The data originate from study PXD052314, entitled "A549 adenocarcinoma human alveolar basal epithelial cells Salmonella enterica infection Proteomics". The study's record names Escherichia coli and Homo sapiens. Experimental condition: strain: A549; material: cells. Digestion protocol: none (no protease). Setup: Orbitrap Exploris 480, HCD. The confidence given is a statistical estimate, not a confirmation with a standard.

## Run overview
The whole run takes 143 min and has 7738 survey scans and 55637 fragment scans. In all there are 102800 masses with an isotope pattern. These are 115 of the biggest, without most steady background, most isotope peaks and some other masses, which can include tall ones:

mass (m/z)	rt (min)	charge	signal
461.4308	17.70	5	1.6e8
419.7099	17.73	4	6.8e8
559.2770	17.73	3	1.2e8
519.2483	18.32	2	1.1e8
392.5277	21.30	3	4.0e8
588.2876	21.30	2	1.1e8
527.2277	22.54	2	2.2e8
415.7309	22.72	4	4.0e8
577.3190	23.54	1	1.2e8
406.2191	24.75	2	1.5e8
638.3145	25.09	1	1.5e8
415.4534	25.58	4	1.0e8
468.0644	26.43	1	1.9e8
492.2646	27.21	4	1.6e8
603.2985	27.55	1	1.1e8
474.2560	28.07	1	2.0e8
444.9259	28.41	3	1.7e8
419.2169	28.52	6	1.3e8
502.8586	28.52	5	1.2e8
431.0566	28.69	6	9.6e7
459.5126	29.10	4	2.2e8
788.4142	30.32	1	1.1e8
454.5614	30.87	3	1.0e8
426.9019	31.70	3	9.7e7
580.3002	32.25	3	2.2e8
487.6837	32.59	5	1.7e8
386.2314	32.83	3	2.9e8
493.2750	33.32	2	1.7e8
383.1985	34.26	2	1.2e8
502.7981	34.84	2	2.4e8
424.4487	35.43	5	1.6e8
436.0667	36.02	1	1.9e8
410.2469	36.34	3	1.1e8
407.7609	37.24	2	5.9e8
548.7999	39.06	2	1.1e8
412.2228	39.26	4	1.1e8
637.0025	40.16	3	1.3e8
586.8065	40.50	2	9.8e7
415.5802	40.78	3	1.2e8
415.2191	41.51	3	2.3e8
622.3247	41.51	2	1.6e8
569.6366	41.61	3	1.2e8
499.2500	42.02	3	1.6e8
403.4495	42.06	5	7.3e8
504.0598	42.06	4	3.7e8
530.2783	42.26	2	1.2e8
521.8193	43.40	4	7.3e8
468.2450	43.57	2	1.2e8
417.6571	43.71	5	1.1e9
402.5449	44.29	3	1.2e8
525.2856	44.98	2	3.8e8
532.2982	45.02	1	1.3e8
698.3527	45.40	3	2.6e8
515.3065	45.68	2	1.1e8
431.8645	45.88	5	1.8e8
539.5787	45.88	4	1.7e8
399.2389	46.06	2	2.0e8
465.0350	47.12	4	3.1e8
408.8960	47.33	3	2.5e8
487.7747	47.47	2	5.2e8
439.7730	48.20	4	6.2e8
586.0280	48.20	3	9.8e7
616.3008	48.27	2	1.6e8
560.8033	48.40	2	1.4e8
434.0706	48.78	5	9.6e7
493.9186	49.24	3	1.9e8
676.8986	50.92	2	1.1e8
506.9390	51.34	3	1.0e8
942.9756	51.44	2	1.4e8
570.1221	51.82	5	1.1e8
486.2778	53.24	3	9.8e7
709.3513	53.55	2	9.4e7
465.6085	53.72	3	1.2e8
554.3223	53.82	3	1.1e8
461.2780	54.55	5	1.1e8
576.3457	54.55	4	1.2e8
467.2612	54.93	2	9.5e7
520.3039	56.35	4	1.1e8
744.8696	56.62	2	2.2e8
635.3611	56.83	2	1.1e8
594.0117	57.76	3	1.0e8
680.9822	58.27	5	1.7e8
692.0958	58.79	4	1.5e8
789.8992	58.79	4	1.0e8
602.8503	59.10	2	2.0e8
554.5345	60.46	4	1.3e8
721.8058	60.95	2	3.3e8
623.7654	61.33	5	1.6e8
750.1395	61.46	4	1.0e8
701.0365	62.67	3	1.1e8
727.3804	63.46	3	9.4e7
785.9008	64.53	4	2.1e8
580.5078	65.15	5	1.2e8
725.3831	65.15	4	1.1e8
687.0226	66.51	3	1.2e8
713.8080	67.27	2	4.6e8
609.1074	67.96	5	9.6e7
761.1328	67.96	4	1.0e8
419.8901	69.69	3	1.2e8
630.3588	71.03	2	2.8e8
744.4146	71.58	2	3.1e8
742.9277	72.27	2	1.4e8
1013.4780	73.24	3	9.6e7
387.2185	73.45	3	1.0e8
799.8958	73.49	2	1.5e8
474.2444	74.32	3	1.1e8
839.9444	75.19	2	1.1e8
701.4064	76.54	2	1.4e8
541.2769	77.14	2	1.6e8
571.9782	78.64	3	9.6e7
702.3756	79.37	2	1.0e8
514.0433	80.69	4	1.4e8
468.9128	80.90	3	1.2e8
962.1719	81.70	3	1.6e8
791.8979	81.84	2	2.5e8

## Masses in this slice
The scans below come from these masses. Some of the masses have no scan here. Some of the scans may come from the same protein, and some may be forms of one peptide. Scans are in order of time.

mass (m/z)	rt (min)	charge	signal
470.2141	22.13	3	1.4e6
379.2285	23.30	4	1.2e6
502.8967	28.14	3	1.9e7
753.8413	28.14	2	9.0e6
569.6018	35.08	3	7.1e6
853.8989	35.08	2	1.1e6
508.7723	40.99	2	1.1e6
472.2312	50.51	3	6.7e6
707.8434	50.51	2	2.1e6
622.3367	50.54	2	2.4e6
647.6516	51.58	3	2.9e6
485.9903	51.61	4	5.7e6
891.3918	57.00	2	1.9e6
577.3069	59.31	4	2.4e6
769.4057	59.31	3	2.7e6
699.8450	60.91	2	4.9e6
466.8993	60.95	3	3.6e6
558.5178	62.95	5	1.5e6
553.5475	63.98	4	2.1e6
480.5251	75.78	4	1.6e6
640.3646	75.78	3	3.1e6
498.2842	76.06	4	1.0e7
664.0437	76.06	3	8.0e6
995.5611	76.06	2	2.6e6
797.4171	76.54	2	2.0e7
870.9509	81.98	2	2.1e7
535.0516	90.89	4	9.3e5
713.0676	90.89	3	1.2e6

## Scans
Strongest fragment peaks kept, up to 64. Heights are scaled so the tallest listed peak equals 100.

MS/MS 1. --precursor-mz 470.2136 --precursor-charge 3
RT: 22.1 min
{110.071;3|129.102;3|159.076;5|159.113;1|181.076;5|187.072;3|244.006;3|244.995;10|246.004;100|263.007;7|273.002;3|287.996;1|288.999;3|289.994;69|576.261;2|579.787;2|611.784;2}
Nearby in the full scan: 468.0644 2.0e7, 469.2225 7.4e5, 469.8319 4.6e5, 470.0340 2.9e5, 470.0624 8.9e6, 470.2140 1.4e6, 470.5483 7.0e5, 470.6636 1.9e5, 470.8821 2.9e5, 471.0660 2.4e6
Labelled peaks:
110.071  H immonium
159.076  a2
187.072  b2
576.261  y9^2
579.787  y10-CH4SO^2
611.784  y10^2
Rank 1: DAASYQRLNSHM[Oxidation]
Match probability: 60%
Other possibilities: other (40%)
Protein: Glucose-6-phosphate 1-dehydrogenase (G6PD, P11413), if the peptide is right

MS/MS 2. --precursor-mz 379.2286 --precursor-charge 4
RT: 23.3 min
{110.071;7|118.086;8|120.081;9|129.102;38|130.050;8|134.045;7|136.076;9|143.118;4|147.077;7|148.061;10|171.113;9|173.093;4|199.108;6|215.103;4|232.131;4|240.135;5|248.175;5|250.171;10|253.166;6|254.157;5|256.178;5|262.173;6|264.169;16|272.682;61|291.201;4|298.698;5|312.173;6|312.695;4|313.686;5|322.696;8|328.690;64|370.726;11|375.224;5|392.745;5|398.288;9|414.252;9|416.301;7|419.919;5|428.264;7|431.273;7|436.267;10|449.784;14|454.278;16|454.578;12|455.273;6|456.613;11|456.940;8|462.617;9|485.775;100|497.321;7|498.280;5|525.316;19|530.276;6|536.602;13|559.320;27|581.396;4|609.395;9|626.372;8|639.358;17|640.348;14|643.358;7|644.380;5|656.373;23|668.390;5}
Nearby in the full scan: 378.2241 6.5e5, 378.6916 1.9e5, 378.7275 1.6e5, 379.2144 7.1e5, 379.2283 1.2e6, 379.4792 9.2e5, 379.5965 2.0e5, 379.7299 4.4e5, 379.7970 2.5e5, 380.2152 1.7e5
Labelled peaks:
130.050  y1-NH3
147.077  y1
264.169  y4-NH3^2
272.682  y4^2
392.745  b7^2
398.288  internal IRK
428.264  b8^2
431.273  y3
456.613  b12^3
485.775  b9^2
668.390  b6-NH3
Rank 1: ARSRLTVADIRKQ
Match probability: 90%
Protein: Glucose-6-phosphate 1-dehydrogenase (G6PD, P11413)

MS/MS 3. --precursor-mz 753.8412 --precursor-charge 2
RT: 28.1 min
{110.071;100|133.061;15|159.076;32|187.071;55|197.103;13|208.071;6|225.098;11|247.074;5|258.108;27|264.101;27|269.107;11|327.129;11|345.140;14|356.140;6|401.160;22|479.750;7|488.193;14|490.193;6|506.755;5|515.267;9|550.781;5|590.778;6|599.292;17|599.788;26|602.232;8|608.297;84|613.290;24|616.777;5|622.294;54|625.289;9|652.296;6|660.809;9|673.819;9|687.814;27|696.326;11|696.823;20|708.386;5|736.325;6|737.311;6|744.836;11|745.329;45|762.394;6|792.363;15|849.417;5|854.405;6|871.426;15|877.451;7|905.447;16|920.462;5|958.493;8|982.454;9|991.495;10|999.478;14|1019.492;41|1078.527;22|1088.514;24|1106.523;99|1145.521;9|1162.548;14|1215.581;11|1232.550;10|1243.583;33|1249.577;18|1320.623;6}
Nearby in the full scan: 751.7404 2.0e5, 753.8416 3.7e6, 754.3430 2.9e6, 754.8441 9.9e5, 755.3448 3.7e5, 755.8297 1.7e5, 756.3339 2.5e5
Labelled peaks:
110.071  H immonium
133.061  y1
159.076  a2
187.071  b2
197.103  internal SH-CO
225.098  internal SH
247.074  y2-NH3
258.108  b3
264.101  y2
269.107  internal HM
327.129  b4-H2O
345.140  b4
356.140  internal SHM
401.160  y3
488.193  y4
490.193  b5-H2O
602.232  y5
613.290  b11-H2O^2
616.777  y10-NH3^2
622.294  b11^2
625.289  y10^2
652.296  y11-NH3^2
660.809  y11^2
687.814  b12^2
696.326  y12^2
744.836  parent-H2O^2
745.329  parent-NH3^2
792.363  b7
871.426  y7
877.451  a8
905.447  b8
982.454  y8-NH3
991.495  a9
999.478  y8
1019.492  b9
1078.527  a10
1088.514  b10-H2O
1106.523  b10
1145.521  y9-NH3
1162.548  y9
1215.581  a11
1232.550  y10-NH3
1243.583  b11
1249.577  y10
1320.623  y11
Rank 1: DAASYQRLNSHMN
Match probability: 99%
Protein: Glucose-6-phosphate 1-dehydrogenase (G6PD, P11413)

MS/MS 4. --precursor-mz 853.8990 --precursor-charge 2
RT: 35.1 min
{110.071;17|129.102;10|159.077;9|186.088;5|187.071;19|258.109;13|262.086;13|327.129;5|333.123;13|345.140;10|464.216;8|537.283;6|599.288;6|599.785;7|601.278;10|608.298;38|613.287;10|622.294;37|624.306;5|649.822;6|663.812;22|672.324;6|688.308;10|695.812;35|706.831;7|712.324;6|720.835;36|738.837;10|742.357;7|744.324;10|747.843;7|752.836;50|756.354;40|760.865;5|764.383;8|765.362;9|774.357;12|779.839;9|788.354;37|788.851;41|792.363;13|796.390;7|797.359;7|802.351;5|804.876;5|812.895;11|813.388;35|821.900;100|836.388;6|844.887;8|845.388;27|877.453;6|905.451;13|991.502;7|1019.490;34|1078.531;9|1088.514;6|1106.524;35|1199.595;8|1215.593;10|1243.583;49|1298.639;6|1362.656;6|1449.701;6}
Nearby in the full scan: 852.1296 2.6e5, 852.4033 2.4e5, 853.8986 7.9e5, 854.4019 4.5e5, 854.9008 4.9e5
Relative to scan 3, the neutral mass is about 200.12 Da heavier. Shared peaks include scan 3's b3, b4, b7, b8, b9, b10, b11 and b11^2. Moved by the same mass: that scan's y2 to 464.216 (y4 here), y3 to 601.278 (y5 here), y4 to 688.308 (y6 here), y5 to 802.351 (y7 here), y8 to 1199.595 (y10 here).
Labelled peaks:
110.071  H immonium
159.077  a2
186.088  internal NA
187.071  b2
258.109  b3
262.086  internal M[Oxidation]N
327.129  b4-H2O
333.123  internal M[Oxidation]NA
345.140  b4
464.216  y4
601.278  y5
613.287  b11-H2O^2
622.294  b11^2
624.306  y6-CH4SO
688.308  y6
695.812  b12^2
744.324  b13-NH3^2
752.836  b13^2
760.865  y13^2
764.383  y14-CH4SO^2
774.357  b7-H2O
779.839  b14-NH3^2
788.354  b14^2
788.851  b14^2 isotope
792.363  b7
796.390  y14^2
802.351  y7
821.900  parent-CH4SO^2
844.887  parent-H2O^2
845.388  parent-NH3^2
877.453  a8
905.451  b8
991.502  a9
1019.490  b9
1078.531  a10
1088.514  b10-H2O
1106.524  b10
1199.595  y10
1215.593  a11
1243.583  b11
1362.656  y11
1449.701  y12
Rank 1: DAASYQRLNSHM[Oxidation]NAL
Match probability: 99%
Protein: Glucose-6-phosphate 1-dehydrogenase (G6PD, P11413)

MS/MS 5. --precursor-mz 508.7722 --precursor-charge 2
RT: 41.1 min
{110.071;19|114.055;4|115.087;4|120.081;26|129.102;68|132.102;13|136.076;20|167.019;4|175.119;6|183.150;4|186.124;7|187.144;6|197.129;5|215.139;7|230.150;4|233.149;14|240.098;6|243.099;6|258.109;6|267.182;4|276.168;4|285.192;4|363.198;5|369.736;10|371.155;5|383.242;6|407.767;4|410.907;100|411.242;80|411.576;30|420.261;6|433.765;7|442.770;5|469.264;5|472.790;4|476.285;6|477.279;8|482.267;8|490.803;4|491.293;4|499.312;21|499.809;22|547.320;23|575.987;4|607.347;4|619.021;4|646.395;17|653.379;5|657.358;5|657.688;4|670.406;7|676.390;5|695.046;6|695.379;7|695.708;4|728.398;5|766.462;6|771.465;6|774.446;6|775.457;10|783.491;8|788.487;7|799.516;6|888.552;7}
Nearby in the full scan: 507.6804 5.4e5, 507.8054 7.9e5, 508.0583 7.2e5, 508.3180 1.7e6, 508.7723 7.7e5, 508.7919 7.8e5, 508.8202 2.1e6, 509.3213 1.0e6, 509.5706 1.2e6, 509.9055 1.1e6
Labelled peaks:
114.055  b1
243.099  b2
276.168  y2
363.198  y3
371.155  b3
476.285  y4
547.320  y5
646.395  y6
774.446  y7
Rank 1: [Acetyl]-AEQVALSRT
Match probability: 90%
Protein: Glucose-6-phosphate 1-dehydrogenase (G6PD, P11413)

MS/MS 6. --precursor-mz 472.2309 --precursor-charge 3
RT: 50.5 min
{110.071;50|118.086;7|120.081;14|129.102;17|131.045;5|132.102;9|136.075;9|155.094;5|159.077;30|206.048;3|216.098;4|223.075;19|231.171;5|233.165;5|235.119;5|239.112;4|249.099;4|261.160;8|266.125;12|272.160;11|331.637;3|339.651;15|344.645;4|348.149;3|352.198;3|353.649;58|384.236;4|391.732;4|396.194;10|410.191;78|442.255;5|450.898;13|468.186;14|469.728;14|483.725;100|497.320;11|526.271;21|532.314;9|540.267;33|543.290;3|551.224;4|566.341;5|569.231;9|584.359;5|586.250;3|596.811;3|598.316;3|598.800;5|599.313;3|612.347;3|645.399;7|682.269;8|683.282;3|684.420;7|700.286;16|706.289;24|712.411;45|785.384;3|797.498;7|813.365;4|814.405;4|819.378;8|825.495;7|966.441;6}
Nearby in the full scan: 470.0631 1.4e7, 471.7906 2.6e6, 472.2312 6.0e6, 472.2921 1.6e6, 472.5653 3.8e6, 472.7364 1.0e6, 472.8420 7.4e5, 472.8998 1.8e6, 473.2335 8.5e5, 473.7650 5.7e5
Labelled peaks:
110.071  H immonium
120.081  F immonium
159.077  y2-CH4SO
216.098  internal QS
223.075  y2
233.165  internal IF-CO
239.112  internal TH
249.099  b2-NH3
261.160  internal IF
266.125  b2
272.160  y3-CH4SO
344.645  b6-H2O^2
352.198  internal THI
353.649  b6^2
410.191  b7^2
450.898  parent-CH4SO^3
468.186  b4
483.725  b8^2
532.314  y5-CH4SO
540.267  b9^2
551.224  b5-H2O
569.231  b5
596.811  b10^2
645.399  y6-CH4SO
706.289  b6
819.378  b7
966.441  b8
Rank 1: HQSDTHIFIIM[Oxidation]G
Match probability: 99%
Protein: Glucose-6-phosphate 1-dehydrogenase (G6PD, P11413)

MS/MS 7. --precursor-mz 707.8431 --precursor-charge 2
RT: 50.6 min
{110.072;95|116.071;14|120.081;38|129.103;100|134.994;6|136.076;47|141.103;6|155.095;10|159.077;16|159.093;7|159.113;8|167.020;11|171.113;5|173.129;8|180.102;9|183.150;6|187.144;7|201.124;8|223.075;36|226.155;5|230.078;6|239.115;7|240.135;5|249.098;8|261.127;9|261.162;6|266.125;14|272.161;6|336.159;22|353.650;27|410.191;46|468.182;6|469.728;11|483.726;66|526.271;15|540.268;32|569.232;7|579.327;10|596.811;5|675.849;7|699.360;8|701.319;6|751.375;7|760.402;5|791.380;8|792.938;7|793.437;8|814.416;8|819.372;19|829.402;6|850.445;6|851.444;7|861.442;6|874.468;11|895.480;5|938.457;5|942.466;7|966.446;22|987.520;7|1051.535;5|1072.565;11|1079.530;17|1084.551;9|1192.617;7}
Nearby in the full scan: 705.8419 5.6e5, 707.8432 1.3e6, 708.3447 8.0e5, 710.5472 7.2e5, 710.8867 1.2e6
The same neutral mass as scan 6, at another charge and at about the same time. Shared peaks include scan 6's b6^2, b7, b7^2, b8, b8^2, b9^2, b10^2 and y2.
Labelled peaks:
110.072  H immonium
120.081  F immonium
159.077  y2-CH4SO
223.075  y2
239.115  internal TH
249.098  b2-NH3
261.127  internal IM[Oxidation]
261.162  internal IF
266.125  b2
272.161  y3-CH4SO
336.159  y3
353.650  b6^2
410.191  b7^2
468.182  b4
483.726  b8^2
540.268  b9^2
569.232  b5
596.811  b10^2
675.849  parent-CH4SO^2
791.380  a7
819.372  b7
966.446  b8
1051.535  a9
1079.530  b9
1192.617  b10
Rank 1: HQSDTHIFIIM[Oxidation]G
Match probability: 99%
Protein: Glucose-6-phosphate 1-dehydrogenase (G6PD, P11413)

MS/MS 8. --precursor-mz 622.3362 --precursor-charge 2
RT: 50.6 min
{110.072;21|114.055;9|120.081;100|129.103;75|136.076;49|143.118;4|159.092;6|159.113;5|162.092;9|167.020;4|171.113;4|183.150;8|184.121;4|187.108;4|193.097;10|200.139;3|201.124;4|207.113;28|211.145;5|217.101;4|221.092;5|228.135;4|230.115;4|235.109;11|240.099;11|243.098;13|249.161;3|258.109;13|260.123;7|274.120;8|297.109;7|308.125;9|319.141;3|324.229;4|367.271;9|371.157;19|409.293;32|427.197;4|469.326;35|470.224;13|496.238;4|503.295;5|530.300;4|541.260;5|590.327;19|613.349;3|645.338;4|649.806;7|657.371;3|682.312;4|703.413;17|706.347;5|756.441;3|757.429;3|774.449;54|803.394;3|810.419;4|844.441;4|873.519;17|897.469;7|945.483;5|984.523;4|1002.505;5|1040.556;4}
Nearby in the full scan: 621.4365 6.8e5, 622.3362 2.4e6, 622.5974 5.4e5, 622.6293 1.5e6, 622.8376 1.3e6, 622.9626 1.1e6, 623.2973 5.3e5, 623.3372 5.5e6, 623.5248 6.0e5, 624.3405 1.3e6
Against scan 5, this peptide measures about 227.13 Da heavier. Shared peaks include scan 5's b1, b2 and b3. Moved by the same mass: that scan's y2 to 503.295 (y4 here), y3 to 590.327 (y5 here), y4 to 703.413 (y6 here), y5 to 774.449 (y7 here), y6 to 873.519 (y8 here).
Labelled peaks:
114.055  b1
228.135  y2-H2O
243.098  b2
371.157  b3
470.224  b4
503.295  y4
541.260  b5
590.327  y5
703.413  y6
756.441  y7-H2O
757.429  y7-NH3
774.449  y7
873.519  y8
Rank 1: [Acetyl]-AEQVALSRTQV
Match probability: 99%
Protein: Glucose-6-phosphate 1-dehydrogenase (G6PD, P11413)

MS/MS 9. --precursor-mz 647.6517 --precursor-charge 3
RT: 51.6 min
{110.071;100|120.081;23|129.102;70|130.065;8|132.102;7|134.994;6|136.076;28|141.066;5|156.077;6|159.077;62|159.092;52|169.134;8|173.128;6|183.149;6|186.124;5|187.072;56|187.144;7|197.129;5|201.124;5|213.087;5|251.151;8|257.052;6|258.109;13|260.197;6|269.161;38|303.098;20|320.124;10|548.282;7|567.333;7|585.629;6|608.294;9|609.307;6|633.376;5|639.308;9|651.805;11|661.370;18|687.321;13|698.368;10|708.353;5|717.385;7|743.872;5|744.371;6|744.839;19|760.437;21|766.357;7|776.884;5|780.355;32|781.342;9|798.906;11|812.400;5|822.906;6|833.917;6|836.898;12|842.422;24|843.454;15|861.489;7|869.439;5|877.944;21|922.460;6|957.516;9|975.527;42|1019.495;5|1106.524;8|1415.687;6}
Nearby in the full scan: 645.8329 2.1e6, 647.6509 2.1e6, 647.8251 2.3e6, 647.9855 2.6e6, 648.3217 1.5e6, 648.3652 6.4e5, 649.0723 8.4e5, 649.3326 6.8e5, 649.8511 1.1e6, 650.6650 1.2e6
Against scan 3, this peptide measures about 434.27 Da heavier. The peaks in common include that scan's b2, b3, b9 and b10. Shifted by that mass, divided by the ion's charge: that scan's y1 to 567.333 (y5 here), y2 to 698.368 (y6 here), y4 to 922.460 (y8 here), y10^2 to 842.422 (y14^2 here), y11^2 to 877.944 (y15^2 here).
Labelled peaks:
110.071  H immonium
132.102  y1
136.076  Y immonium
159.077  a2
187.072  b2
251.151  y2-H2O
258.109  b3
269.161  y2
567.333  y5
585.629  y15^3
609.307  y16^3
698.368  y6
744.839  b13^2
780.355  b14^2
798.906  y13^2
833.917  y14-NH3^2
836.898  b15^2
842.422  y14^2
869.439  y15-NH3^2
877.944  y15^2
922.460  y8
1019.495  b9
1106.524  b10
Rank 1: DAASYQRLNSHMNALHL
Match probability: 99%
Protein: Glucose-6-phosphate 1-dehydrogenase (G6PD, P11413)

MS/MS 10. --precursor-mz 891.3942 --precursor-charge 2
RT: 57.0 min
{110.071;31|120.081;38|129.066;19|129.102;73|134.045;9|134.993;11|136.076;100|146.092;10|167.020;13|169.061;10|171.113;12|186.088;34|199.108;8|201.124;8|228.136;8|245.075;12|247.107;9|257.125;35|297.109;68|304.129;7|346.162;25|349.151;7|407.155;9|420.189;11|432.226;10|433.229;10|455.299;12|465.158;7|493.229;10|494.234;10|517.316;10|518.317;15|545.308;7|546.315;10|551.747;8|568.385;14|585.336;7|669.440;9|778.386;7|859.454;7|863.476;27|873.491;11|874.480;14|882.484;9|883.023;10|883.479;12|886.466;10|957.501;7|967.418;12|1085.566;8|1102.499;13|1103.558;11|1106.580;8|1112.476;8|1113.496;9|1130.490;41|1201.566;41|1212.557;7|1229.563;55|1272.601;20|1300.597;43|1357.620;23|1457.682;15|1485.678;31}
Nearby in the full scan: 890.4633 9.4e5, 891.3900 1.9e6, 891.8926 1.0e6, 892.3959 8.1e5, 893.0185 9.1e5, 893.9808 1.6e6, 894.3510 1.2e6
Labelled peaks:
120.081  F immonium
134.045  y1
136.076  Y immonium
228.136  internal VAG
245.075  b2
257.125  internal AGQ
297.109  y2
349.151  internal GQY
407.155  y3-H2O
420.189  internal AGQY
465.158  y4-NH3
1102.499  a9
1112.476  b9-H2O
1130.490  b9
1201.566  a10
1229.563  b10
1272.601  a11
1300.597  b11
1357.620  b12
1457.682  a13
1485.678  b13
Rank 1: EDFFARNSYVAGQYD
Match probability: 99%
Protein: Glucose-6-phosphate 1-dehydrogenase (G6PD, P11413)

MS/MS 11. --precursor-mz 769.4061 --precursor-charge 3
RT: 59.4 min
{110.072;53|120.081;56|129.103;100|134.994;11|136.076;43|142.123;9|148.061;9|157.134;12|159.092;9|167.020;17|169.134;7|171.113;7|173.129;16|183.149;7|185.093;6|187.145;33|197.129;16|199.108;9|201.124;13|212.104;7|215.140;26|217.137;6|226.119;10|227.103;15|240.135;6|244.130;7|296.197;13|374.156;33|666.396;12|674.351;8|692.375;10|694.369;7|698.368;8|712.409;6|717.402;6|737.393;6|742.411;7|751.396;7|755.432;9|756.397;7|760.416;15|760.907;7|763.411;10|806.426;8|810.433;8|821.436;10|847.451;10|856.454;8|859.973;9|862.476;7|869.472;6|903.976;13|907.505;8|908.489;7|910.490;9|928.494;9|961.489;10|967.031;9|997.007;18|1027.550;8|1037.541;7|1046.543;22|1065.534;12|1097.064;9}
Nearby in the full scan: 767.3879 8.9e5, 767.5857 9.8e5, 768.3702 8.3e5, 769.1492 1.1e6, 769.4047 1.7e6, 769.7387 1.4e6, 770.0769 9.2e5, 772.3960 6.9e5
Labelled peaks:
120.081  F immonium
148.061  y1
187.145  a2
197.129  b2-H2O
215.140  b2
296.197  b3-H2O
374.156  y3
692.375  internal PFFKAT
763.411  parent-H2O^3
903.976  y15^2
907.505  b16-H2O^2
961.489  y16^2
967.031  b17^2
997.007  y17^2
1037.541  y18-H2O^2
1046.543  y18^2
1065.534  y9
1097.064  y19^2
Rank 1: LTVADIRKQSEPFFKATPEE
Match probability: 90%
Protein: Glucose-6-phosphate 1-dehydrogenase (G6PD, P11413)

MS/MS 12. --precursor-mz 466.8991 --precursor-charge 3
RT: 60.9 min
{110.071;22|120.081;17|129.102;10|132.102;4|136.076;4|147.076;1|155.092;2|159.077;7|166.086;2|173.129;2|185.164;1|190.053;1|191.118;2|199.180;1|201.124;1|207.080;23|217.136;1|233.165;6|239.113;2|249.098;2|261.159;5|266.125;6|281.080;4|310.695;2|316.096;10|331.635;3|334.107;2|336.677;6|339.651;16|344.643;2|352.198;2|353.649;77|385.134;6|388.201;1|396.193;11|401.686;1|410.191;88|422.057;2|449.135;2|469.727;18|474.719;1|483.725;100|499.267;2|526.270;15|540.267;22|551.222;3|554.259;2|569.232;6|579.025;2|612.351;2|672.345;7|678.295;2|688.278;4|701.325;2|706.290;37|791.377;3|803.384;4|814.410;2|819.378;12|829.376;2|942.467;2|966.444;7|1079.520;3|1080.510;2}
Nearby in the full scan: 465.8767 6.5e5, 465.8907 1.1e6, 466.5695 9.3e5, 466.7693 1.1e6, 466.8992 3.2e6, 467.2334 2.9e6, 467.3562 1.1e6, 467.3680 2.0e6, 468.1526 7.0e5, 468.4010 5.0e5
Relative to scan 6, the neutral mass is about 16.00 Da lighter. The peaks in common include that scan's b5, b6, b6^2, b7, b7^2, b8, b8^2 and b9^2. Moved by the same mass: that scan's y2 to 207.080.
Labelled peaks:
110.071  H immonium
120.081  F immonium
207.080  y2
233.165  internal IF-CO
239.113  internal TH
249.098  b2-NH3
261.159  internal IF
266.125  b2
344.643  b6-H2O^2
352.198  internal THI
353.649  b6^2
410.191  b7^2
474.719  b8-H2O^2
483.725  b8^2
499.267  internal THIF
540.267  b9^2
551.222  b5-H2O
569.232  b5
678.295  a6
688.278  b6-H2O
706.290  b6
791.377  a7
819.378  b7
966.444  b8
1079.520  b9
Rank 1: HQSDTHIFIIMG
Match probability: 99%
Protein: Glucose-6-phosphate 1-dehydrogenase (G6PD, P11413)

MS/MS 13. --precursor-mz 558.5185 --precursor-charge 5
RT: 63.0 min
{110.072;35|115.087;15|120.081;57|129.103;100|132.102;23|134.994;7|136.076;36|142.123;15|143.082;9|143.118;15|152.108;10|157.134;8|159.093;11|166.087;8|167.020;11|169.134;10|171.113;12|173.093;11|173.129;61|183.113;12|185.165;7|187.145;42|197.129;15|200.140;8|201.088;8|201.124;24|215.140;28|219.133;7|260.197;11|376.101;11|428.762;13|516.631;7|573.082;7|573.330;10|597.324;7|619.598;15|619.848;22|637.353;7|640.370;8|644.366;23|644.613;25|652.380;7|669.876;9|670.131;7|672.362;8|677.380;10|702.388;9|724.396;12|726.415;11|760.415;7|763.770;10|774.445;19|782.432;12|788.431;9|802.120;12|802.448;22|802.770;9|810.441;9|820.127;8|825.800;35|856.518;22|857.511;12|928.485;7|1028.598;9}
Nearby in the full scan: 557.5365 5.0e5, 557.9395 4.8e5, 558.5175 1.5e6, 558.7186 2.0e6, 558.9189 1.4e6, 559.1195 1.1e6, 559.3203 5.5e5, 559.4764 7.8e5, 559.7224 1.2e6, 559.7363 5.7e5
Labelled peaks:
120.081  F immonium
132.102  y1
187.145  y3^2
197.129  b2-H2O
215.140  b2
260.197  y2
428.762  y7^2
516.631  y13^3
597.324  internal PEEKL
652.380  y11^2
669.876  b12^2
677.380  b18^3
763.770  y19^3
774.445  y13^2
802.120  y20^3
802.448  y20^3 isotope
825.800  y21^3
856.518  y7
1028.598  y9
Rank 1: LTVADIRKQSEPFFKATPEEKLKL
Match probability: 99%
Protein: Glucose-6-phosphate 1-dehydrogenase (G6PD, P11413)

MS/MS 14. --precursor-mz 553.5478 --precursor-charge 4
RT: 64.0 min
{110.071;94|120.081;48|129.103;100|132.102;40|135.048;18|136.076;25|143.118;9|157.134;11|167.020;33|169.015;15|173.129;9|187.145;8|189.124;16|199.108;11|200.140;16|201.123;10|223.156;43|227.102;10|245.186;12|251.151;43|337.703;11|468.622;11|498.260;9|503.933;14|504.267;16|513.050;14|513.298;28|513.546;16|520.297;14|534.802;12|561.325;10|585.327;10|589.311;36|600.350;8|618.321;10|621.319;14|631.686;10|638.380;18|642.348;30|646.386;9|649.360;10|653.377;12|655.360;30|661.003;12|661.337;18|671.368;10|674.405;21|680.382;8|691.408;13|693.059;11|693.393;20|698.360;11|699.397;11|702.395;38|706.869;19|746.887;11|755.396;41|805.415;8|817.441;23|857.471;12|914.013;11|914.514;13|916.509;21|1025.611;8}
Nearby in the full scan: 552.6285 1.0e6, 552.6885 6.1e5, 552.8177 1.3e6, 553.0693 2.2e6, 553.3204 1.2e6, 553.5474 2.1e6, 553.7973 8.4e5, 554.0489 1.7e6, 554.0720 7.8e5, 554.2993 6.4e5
Labelled peaks:
120.081  F immonium
136.076  Y immonium
503.933  y13^3
504.267  y13^3 isotope
534.802  y9^2
585.327  y10^2
589.311  b5
642.348  y11^2
698.360  y12-NH3^2
702.395  b6
706.869  y12^2
746.887  y13-NH3^2
755.396  y13^2
Rank 1: FRDGLLPENTFIVGYARSR
Match probability: 90%
Protein: Glucose-6-phosphate 1-dehydrogenase (G6PD, P11413)

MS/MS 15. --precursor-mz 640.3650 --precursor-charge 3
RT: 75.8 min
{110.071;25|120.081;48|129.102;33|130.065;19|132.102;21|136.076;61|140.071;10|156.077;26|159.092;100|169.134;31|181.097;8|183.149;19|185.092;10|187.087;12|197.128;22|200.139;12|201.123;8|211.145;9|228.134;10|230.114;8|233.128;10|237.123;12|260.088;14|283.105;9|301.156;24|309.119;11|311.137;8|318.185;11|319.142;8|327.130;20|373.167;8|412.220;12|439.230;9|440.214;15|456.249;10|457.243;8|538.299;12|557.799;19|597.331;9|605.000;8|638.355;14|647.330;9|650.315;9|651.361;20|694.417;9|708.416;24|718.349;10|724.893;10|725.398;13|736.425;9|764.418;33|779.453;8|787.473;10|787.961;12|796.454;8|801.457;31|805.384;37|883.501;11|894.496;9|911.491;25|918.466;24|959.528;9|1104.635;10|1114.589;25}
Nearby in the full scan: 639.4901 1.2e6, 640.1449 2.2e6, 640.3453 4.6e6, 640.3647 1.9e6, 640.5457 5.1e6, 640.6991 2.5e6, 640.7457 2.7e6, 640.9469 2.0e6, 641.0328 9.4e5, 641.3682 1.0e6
Labelled peaks:
132.102  y1
136.076  Y immonium
159.092  W immonium
260.088  b3
318.185  y2
373.167  b4
708.416  b13^2
801.457  b14^2
894.496  b15^2
1104.635  b10
Rank 1: SGDLAKKKIYPTIWWL
Match probability: 90%
Protein: Glucose-6-phosphate 1-dehydrogenase (G6PD, P11413)

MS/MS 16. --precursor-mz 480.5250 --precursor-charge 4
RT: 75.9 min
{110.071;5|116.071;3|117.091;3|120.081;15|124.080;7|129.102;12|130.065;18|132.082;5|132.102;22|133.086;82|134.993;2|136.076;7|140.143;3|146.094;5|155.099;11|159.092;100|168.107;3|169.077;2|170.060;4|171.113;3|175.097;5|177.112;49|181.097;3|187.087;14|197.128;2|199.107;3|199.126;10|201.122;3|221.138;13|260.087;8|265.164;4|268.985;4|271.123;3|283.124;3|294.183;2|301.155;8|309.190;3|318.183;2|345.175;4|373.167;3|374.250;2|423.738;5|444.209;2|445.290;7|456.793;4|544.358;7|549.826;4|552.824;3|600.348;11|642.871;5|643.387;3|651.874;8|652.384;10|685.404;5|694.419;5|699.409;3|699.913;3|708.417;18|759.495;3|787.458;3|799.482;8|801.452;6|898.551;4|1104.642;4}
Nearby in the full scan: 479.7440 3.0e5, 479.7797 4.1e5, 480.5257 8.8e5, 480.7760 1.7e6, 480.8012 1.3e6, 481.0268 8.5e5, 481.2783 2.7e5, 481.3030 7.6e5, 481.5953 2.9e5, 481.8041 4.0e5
Same neutral mass as scan 15, at another charge and at about the same time. Shared peaks include scan 15's b3, b10, b13^2, b14^2, y1 and y2.
Labelled peaks:
132.102  y1
136.076  Y immonium
159.092  W immonium
260.087  b3
318.183  y2
444.209  b5
552.824  b10^2
642.871  b12-H2O^2
651.874  b12^2
699.409  b13-H2O^2
699.913  b13-H2O^2 isotope
708.417  b13^2
801.452  b14^2
1104.642  b10
Rank 1: SGDLAKKKIYPTIWWL
Match probability: 99%
Protein: Glucose-6-phosphate 1-dehydrogenase (G6PD, P11413)

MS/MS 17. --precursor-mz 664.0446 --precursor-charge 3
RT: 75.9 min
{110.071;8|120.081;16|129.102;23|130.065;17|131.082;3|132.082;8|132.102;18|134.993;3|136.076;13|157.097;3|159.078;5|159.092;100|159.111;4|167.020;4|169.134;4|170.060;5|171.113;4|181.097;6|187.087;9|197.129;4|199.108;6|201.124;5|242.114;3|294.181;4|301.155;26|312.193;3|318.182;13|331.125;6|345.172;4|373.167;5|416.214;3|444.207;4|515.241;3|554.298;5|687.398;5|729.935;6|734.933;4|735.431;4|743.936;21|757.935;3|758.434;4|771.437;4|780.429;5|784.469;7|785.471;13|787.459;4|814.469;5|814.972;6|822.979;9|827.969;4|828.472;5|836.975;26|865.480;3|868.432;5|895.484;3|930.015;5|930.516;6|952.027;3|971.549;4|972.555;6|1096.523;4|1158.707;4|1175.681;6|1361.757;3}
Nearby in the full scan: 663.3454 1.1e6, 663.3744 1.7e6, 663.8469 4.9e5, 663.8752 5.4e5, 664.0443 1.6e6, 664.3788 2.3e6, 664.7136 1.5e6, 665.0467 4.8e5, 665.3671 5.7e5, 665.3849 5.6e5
Relative to scan 15, the neutral mass is about 71.04 Da heavier. Shared peaks include scan 15's y1 and y2. Shifted by that mass, divided by the ion's charge: that scan's b3 to 331.125 (b4 here), b4 to 444.207 (b5 here), b10 to 1175.681 (b11 here), b13^2 to 743.936 (b14^2 here), b14^2 to 836.975 (b15^2 here).
Labelled peaks:
131.082  a2
132.102  y1
136.076  Y immonium
159.078  b2
159.092  W immonium
171.113  internal PT-CO
181.097  internal PT-H2O
199.108  internal PT
294.181  internal PTI-H2O
312.193  internal PTI
318.182  y2
331.125  b4
345.172  internal WW-CO
373.167  internal WW
416.214  a5
444.207  b5
687.398  b13^2
729.935  y11-NH3^2
734.933  b14-H2O^2
735.431  b14-H2O^2 isotope
743.936  b14^2
771.437  b8
827.969  b15-H2O^2
828.472  b15-H2O^2 isotope
836.975  b15^2
930.015  b16^2
930.516  b16^2 isotope
1175.681  b11
Rank 1: ASGDLAKKKIYPTIWWL
Match probability: 99%
Protein: Glucose-6-phosphate 1-dehydrogenase (G6PD, P11413)

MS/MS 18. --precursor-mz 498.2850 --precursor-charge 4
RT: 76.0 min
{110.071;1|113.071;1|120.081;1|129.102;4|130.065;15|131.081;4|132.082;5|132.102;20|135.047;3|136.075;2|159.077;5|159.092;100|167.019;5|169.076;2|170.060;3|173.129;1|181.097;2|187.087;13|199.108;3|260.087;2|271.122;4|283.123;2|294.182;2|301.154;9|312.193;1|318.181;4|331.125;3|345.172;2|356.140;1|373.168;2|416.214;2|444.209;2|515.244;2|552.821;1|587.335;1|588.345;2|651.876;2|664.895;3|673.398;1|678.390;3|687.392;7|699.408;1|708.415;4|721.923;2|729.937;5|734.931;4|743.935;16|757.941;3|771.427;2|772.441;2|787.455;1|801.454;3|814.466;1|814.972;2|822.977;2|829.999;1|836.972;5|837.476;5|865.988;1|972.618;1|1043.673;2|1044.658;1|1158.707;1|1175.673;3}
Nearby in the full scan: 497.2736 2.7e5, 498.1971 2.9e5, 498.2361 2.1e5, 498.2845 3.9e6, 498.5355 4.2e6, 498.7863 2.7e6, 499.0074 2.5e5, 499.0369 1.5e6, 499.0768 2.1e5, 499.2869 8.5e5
Same neutral mass as scan 17, in a different charge state and at about the same time. Recurring here: scan 17's b5, b8, b11, b13^2, b14^2, b15^2, y1 and y2.
Labelled peaks:
131.081  a2
132.102  y1
136.075  Y immonium
159.077  b2
159.092  W immonium
181.097  internal PT-H2O
199.108  internal PT
260.087  internal SGD
294.182  internal PTI-H2O
312.193  internal PTI
318.181  y2
331.125  b4
345.172  internal WW-CO
373.168  internal WW
416.214  a5
444.209  b5
515.244  b6
588.345  b11^2
678.390  b13-H2O^2
687.392  b13^2
729.937  y11-NH3^2
734.931  b14-H2O^2
743.935  b14^2
771.427  b8
836.972  b15^2
837.476  b15^2 isotope
1175.673  b11
Rank 1: ASGDLAKKKIYPTIWWL
Match probability: 99%
Protein: Glucose-6-phosphate 1-dehydrogenase (G6PD, P11413)

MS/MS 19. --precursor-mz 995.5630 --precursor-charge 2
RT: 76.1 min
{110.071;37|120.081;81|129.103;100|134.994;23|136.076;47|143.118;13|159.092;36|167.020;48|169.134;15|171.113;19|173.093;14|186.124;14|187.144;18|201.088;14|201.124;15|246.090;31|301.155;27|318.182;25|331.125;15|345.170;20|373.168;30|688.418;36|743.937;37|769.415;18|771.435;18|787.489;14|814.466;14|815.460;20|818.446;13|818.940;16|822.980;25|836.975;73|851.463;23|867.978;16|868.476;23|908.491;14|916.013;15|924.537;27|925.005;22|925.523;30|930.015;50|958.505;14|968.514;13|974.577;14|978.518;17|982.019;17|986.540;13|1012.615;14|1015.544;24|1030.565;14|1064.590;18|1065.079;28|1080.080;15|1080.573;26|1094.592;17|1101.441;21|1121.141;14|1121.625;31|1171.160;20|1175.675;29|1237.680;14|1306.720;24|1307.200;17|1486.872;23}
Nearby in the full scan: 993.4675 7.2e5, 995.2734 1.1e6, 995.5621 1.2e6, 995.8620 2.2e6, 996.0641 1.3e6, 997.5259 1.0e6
The same neutral mass as scan 17, at another charge and at about the same time. Recurring here: scan 17's b4, b8, b11, b14^2, b15^2, b16^2 and y2.
Labelled peaks:
136.076  Y immonium
159.092  W immonium
318.182  y2
331.125  b4
743.937  b14^2
771.435  b8
836.975  b15^2
930.015  b16^2
978.518  y7
1012.615  b10
1175.675  b11
1486.872  b14
Rank 1: ASGDLAKKKIYPTIWWL
Match probability: 90%
Protein: Glucose-6-phosphate 1-dehydrogenase (G6PD, P11413)

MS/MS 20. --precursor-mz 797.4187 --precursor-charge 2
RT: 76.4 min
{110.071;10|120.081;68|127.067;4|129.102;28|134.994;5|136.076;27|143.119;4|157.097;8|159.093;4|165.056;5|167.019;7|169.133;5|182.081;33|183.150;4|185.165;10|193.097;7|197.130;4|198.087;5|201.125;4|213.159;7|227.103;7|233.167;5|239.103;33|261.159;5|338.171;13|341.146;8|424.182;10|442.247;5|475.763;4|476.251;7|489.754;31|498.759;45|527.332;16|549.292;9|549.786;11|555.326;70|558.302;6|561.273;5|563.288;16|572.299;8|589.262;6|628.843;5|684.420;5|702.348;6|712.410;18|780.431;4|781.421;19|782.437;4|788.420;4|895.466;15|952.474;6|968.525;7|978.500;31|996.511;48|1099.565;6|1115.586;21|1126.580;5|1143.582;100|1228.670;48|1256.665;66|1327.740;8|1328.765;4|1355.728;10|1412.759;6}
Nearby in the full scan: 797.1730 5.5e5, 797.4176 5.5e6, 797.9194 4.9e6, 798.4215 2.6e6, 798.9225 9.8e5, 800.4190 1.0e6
Labelled peaks:
120.081  F immonium
129.102  internal VG-CO
136.076  Y immonium
157.097  internal VG
182.081  y1
185.165  internal IV-CO
213.159  internal IV
227.103  internal PE
233.167  internal FI-CO
239.103  y2
261.159  internal FI
338.171  y3
341.146  internal PEN
476.251  internal NTFI
489.754  b9-H2O^2
498.759  b9^2
527.332  a5
555.326  b5
563.288  b10-H2O^2
572.299  b10^2
589.262  internal PENTF
702.348  internal PENTFI
781.421  b7
788.420  parent-H2O^2
895.466  b8
978.500  b9-H2O
996.511  b9
1115.586  a10
1143.582  b10
1228.670  a11
1256.665  b11
1327.740  a12
1355.728  b12
1412.759  b13
Rank 1: RDGLLPENTFIVGY
Match probability: 99%
Protein: Glucose-6-phosphate 1-dehydrogenase (G6PD, P11413)

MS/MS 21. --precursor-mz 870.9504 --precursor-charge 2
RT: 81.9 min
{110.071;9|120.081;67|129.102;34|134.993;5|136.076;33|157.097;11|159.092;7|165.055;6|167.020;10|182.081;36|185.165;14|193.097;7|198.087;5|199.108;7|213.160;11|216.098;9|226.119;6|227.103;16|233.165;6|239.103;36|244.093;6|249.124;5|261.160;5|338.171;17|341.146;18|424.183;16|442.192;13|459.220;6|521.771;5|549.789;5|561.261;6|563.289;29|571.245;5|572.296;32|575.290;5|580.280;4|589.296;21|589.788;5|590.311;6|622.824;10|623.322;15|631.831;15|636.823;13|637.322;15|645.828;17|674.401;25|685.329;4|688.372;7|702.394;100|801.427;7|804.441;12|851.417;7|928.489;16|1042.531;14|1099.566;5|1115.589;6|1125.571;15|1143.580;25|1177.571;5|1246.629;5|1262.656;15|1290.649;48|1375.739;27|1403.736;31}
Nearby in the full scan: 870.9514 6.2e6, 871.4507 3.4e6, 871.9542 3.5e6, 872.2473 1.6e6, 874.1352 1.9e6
Relative to scan 20, the neutral mass is about 147.06 Da heavier. The peaks in common include scan 20's y1, y2 and y3. Moved by the same mass, divided by the ion's charge: that scan's b5 to 702.394 (b6 here), b7 to 928.489 (b8 here), b8 to 1042.531 (b9 here), b9 to 1143.580 (b10 here), b9^2 to 572.296 (b10^2 here).
Labelled peaks:
120.081  F immonium
129.102  internal VG-CO
136.076  Y immonium
157.097  internal VG
182.081  y1
185.165  internal IV-CO
198.087  internal NT-H2O
199.108  internal PE-CO
213.160  internal IV
216.098  internal NT
227.103  internal PE
233.165  internal FI-CO
239.103  y2
244.093  internal EN
249.124  internal TF
261.160  internal FI
338.171  y3
341.146  internal PEN
442.192  internal PENT
521.771  b9^2
563.289  b10-H2O^2
572.296  b10^2
636.823  b11-H2O^2
637.322  b11-H2O^2 isotope
645.828  b11^2
674.401  a6
702.394  b6
928.489  b8
1042.531  b9
1115.589  a10
1125.571  b10-H2O
1143.580  b10
1262.656  a11
1290.649  b11
1375.739  a12
1403.736  b12
Rank 1: FRDGLLPENTFIVGY
Match probability: 99%
Protein: Glucose-6-phosphate 1-dehydrogenase (G6PD, P11413)

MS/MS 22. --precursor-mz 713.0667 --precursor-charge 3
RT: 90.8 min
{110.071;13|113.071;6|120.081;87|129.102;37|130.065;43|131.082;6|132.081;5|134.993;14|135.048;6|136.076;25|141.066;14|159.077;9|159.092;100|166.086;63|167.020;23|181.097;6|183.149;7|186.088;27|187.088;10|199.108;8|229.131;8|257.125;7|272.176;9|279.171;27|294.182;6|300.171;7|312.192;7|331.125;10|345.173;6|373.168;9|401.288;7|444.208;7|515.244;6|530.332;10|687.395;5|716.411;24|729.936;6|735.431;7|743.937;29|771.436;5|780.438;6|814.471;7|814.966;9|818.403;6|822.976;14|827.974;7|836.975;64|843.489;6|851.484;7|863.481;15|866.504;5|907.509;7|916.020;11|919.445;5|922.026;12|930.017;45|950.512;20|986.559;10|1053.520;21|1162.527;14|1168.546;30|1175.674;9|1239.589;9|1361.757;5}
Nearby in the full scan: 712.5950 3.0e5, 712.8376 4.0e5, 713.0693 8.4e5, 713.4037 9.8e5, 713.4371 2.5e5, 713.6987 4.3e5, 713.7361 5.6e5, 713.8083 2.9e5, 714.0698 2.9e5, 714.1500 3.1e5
Relative to scan 17, the neutral mass is about 147.07 Da heavier. Shared peaks include scan 17's b4, b5, b8, b11, b13^2, b14^2, b15^2 and b16^2. Shifted by that mass: scan 17's y1 to 279.171 (y2 here).
Labelled peaks:
120.081  F immonium
131.082  a2
136.076  Y immonium
141.066  b2-H2O
159.077  b2
159.092  W immonium
166.086  y1
181.097  internal PT-H2O
199.108  internal PT
272.176  internal IW-CO
279.171  y2
294.182  internal PTI-H2O
300.171  internal IW
312.192  internal PTI
331.125  b4
345.173  internal WW-CO
373.168  internal WW
444.208  b5
515.244  b6
687.395  b13^2
743.937  b14^2
771.436  b8
827.974  b15-H2O^2
836.975  b15^2
930.017  b16^2
986.559  b17^2
1175.674  b11
Rank 1: ASGDLAKKKIYPTIWWLF
Match probability: 99%
Protein: Glucose-6-phosphate 1-dehydrogenase (G6PD, P11413)
Another precursor seems to contribute: GGAADCSFWERLL/2 at m/z 712.84, with b3 186.088, b4 257.125, y3 401.288, y4 530.332, y5 716.411, y6 863.481, y7 950.512, y8 1053.520, y9 1168.546, y10 1239.589

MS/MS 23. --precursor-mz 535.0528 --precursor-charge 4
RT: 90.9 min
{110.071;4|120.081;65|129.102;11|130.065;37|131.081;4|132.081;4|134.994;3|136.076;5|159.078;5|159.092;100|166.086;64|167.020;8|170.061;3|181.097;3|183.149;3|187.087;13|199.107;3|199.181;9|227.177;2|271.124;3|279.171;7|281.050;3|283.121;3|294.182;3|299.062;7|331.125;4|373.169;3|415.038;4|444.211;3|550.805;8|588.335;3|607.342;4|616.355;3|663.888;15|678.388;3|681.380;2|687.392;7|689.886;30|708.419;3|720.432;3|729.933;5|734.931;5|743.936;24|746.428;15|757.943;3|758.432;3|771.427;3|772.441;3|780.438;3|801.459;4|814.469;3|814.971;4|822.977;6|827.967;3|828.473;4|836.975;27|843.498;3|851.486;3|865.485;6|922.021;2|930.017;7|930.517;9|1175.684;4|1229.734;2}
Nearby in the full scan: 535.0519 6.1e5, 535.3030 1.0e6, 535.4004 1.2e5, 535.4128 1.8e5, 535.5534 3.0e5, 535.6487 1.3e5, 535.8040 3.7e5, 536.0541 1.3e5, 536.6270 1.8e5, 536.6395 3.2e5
The same neutral mass as scan 22, in a different charge state and at about the same time. The peaks in common include that scan's b8, b11, b13^2, b14^2, b15^2, b16^2, y1 and y2.
Labelled peaks:
120.081  F immonium
131.081  a2
136.076  Y immonium
159.078  b2
159.092  W immonium
166.086  y1
181.097  internal PT-H2O
199.107  internal PT
279.171  y2
331.125  b4
373.169  internal WW
444.211  b5
588.335  b11^2
678.388  b13-H2O^2
687.392  b13^2
734.931  b14-H2O^2
743.936  b14^2
771.427  b8
827.967  b15-H2O^2
828.473  b15-NH3^2
836.975  b15^2
930.017  b16^2
930.517  b16^2 isotope
1175.684  b11
Rank 1: ASGDLAKKKIYPTIWWLF
Match probability: 99%
Protein: Glucose-6-phosphate 1-dehydrogenase (G6PD, P11413)

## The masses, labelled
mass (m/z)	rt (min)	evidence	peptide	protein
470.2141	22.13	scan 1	DAASYQRLNSHM[Oxidation] (uncertain)	G6PD, if the peptide is right
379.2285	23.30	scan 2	ARSRLTVADIRKQ	G6PD
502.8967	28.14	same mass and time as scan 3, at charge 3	DAASYQRLNSHMN	G6PD
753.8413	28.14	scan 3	DAASYQRLNSHMN	G6PD
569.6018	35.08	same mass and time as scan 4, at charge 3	DAASYQRLNSHM[Oxidation]NAL	G6PD
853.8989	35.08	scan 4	DAASYQRLNSHM[Oxidation]NAL	G6PD
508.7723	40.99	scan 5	[Acetyl]-AEQVALSRT	G6PD
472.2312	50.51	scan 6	HQSDTHIFIIM[Oxidation]G	G6PD
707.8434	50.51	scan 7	HQSDTHIFIIM[Oxidation]G	G6PD
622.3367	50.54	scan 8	[Acetyl]-AEQVALSRTQV	G6PD
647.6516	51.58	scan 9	DAASYQRLNSHMNALHL	G6PD
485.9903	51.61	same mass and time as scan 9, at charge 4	DAASYQRLNSHMNALHL	G6PD
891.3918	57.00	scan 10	EDFFARNSYVAGQYD	G6PD
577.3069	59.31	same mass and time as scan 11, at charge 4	LTVADIRKQSEPFFKATPEE	G6PD
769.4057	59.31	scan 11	LTVADIRKQSEPFFKATPEE	G6PD
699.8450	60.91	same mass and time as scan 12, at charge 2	HQSDTHIFIIMG	G6PD
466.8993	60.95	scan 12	HQSDTHIFIIMG	G6PD
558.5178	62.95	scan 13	LTVADIRKQSEPFFKATPEEKLKL	G6PD
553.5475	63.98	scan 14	FRDGLLPENTFIVGYARSR	G6PD
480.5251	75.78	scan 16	SGDLAKKKIYPTIWWL	G6PD
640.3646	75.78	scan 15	SGDLAKKKIYPTIWWL	G6PD
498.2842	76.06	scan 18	ASGDLAKKKIYPTIWWL	G6PD
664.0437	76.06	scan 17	ASGDLAKKKIYPTIWWL	G6PD
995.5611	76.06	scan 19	ASGDLAKKKIYPTIWWL	G6PD
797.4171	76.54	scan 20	RDGLLPENTFIVGY	G6PD
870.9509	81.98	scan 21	FRDGLLPENTFIVGY	G6PD
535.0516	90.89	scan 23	ASGDLAKKKIYPTIWWLF	G6PD
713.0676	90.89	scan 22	ASGDLAKKKIYPTIWWLF	G6PD

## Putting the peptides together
- Scans 2, 3, 4, 5, 6, 7, 8, 9, 10, 11, 12, 13, 14, 15, 16, 17, 18, 19, 20, 21, 22 and 23: 16 peptides of Glucose-6-phosphate 1-dehydrogenase (G6PD, P11413). These scans cover residues 2-12 and 27-130 of its 515 residues. Scan 1 may belong here too.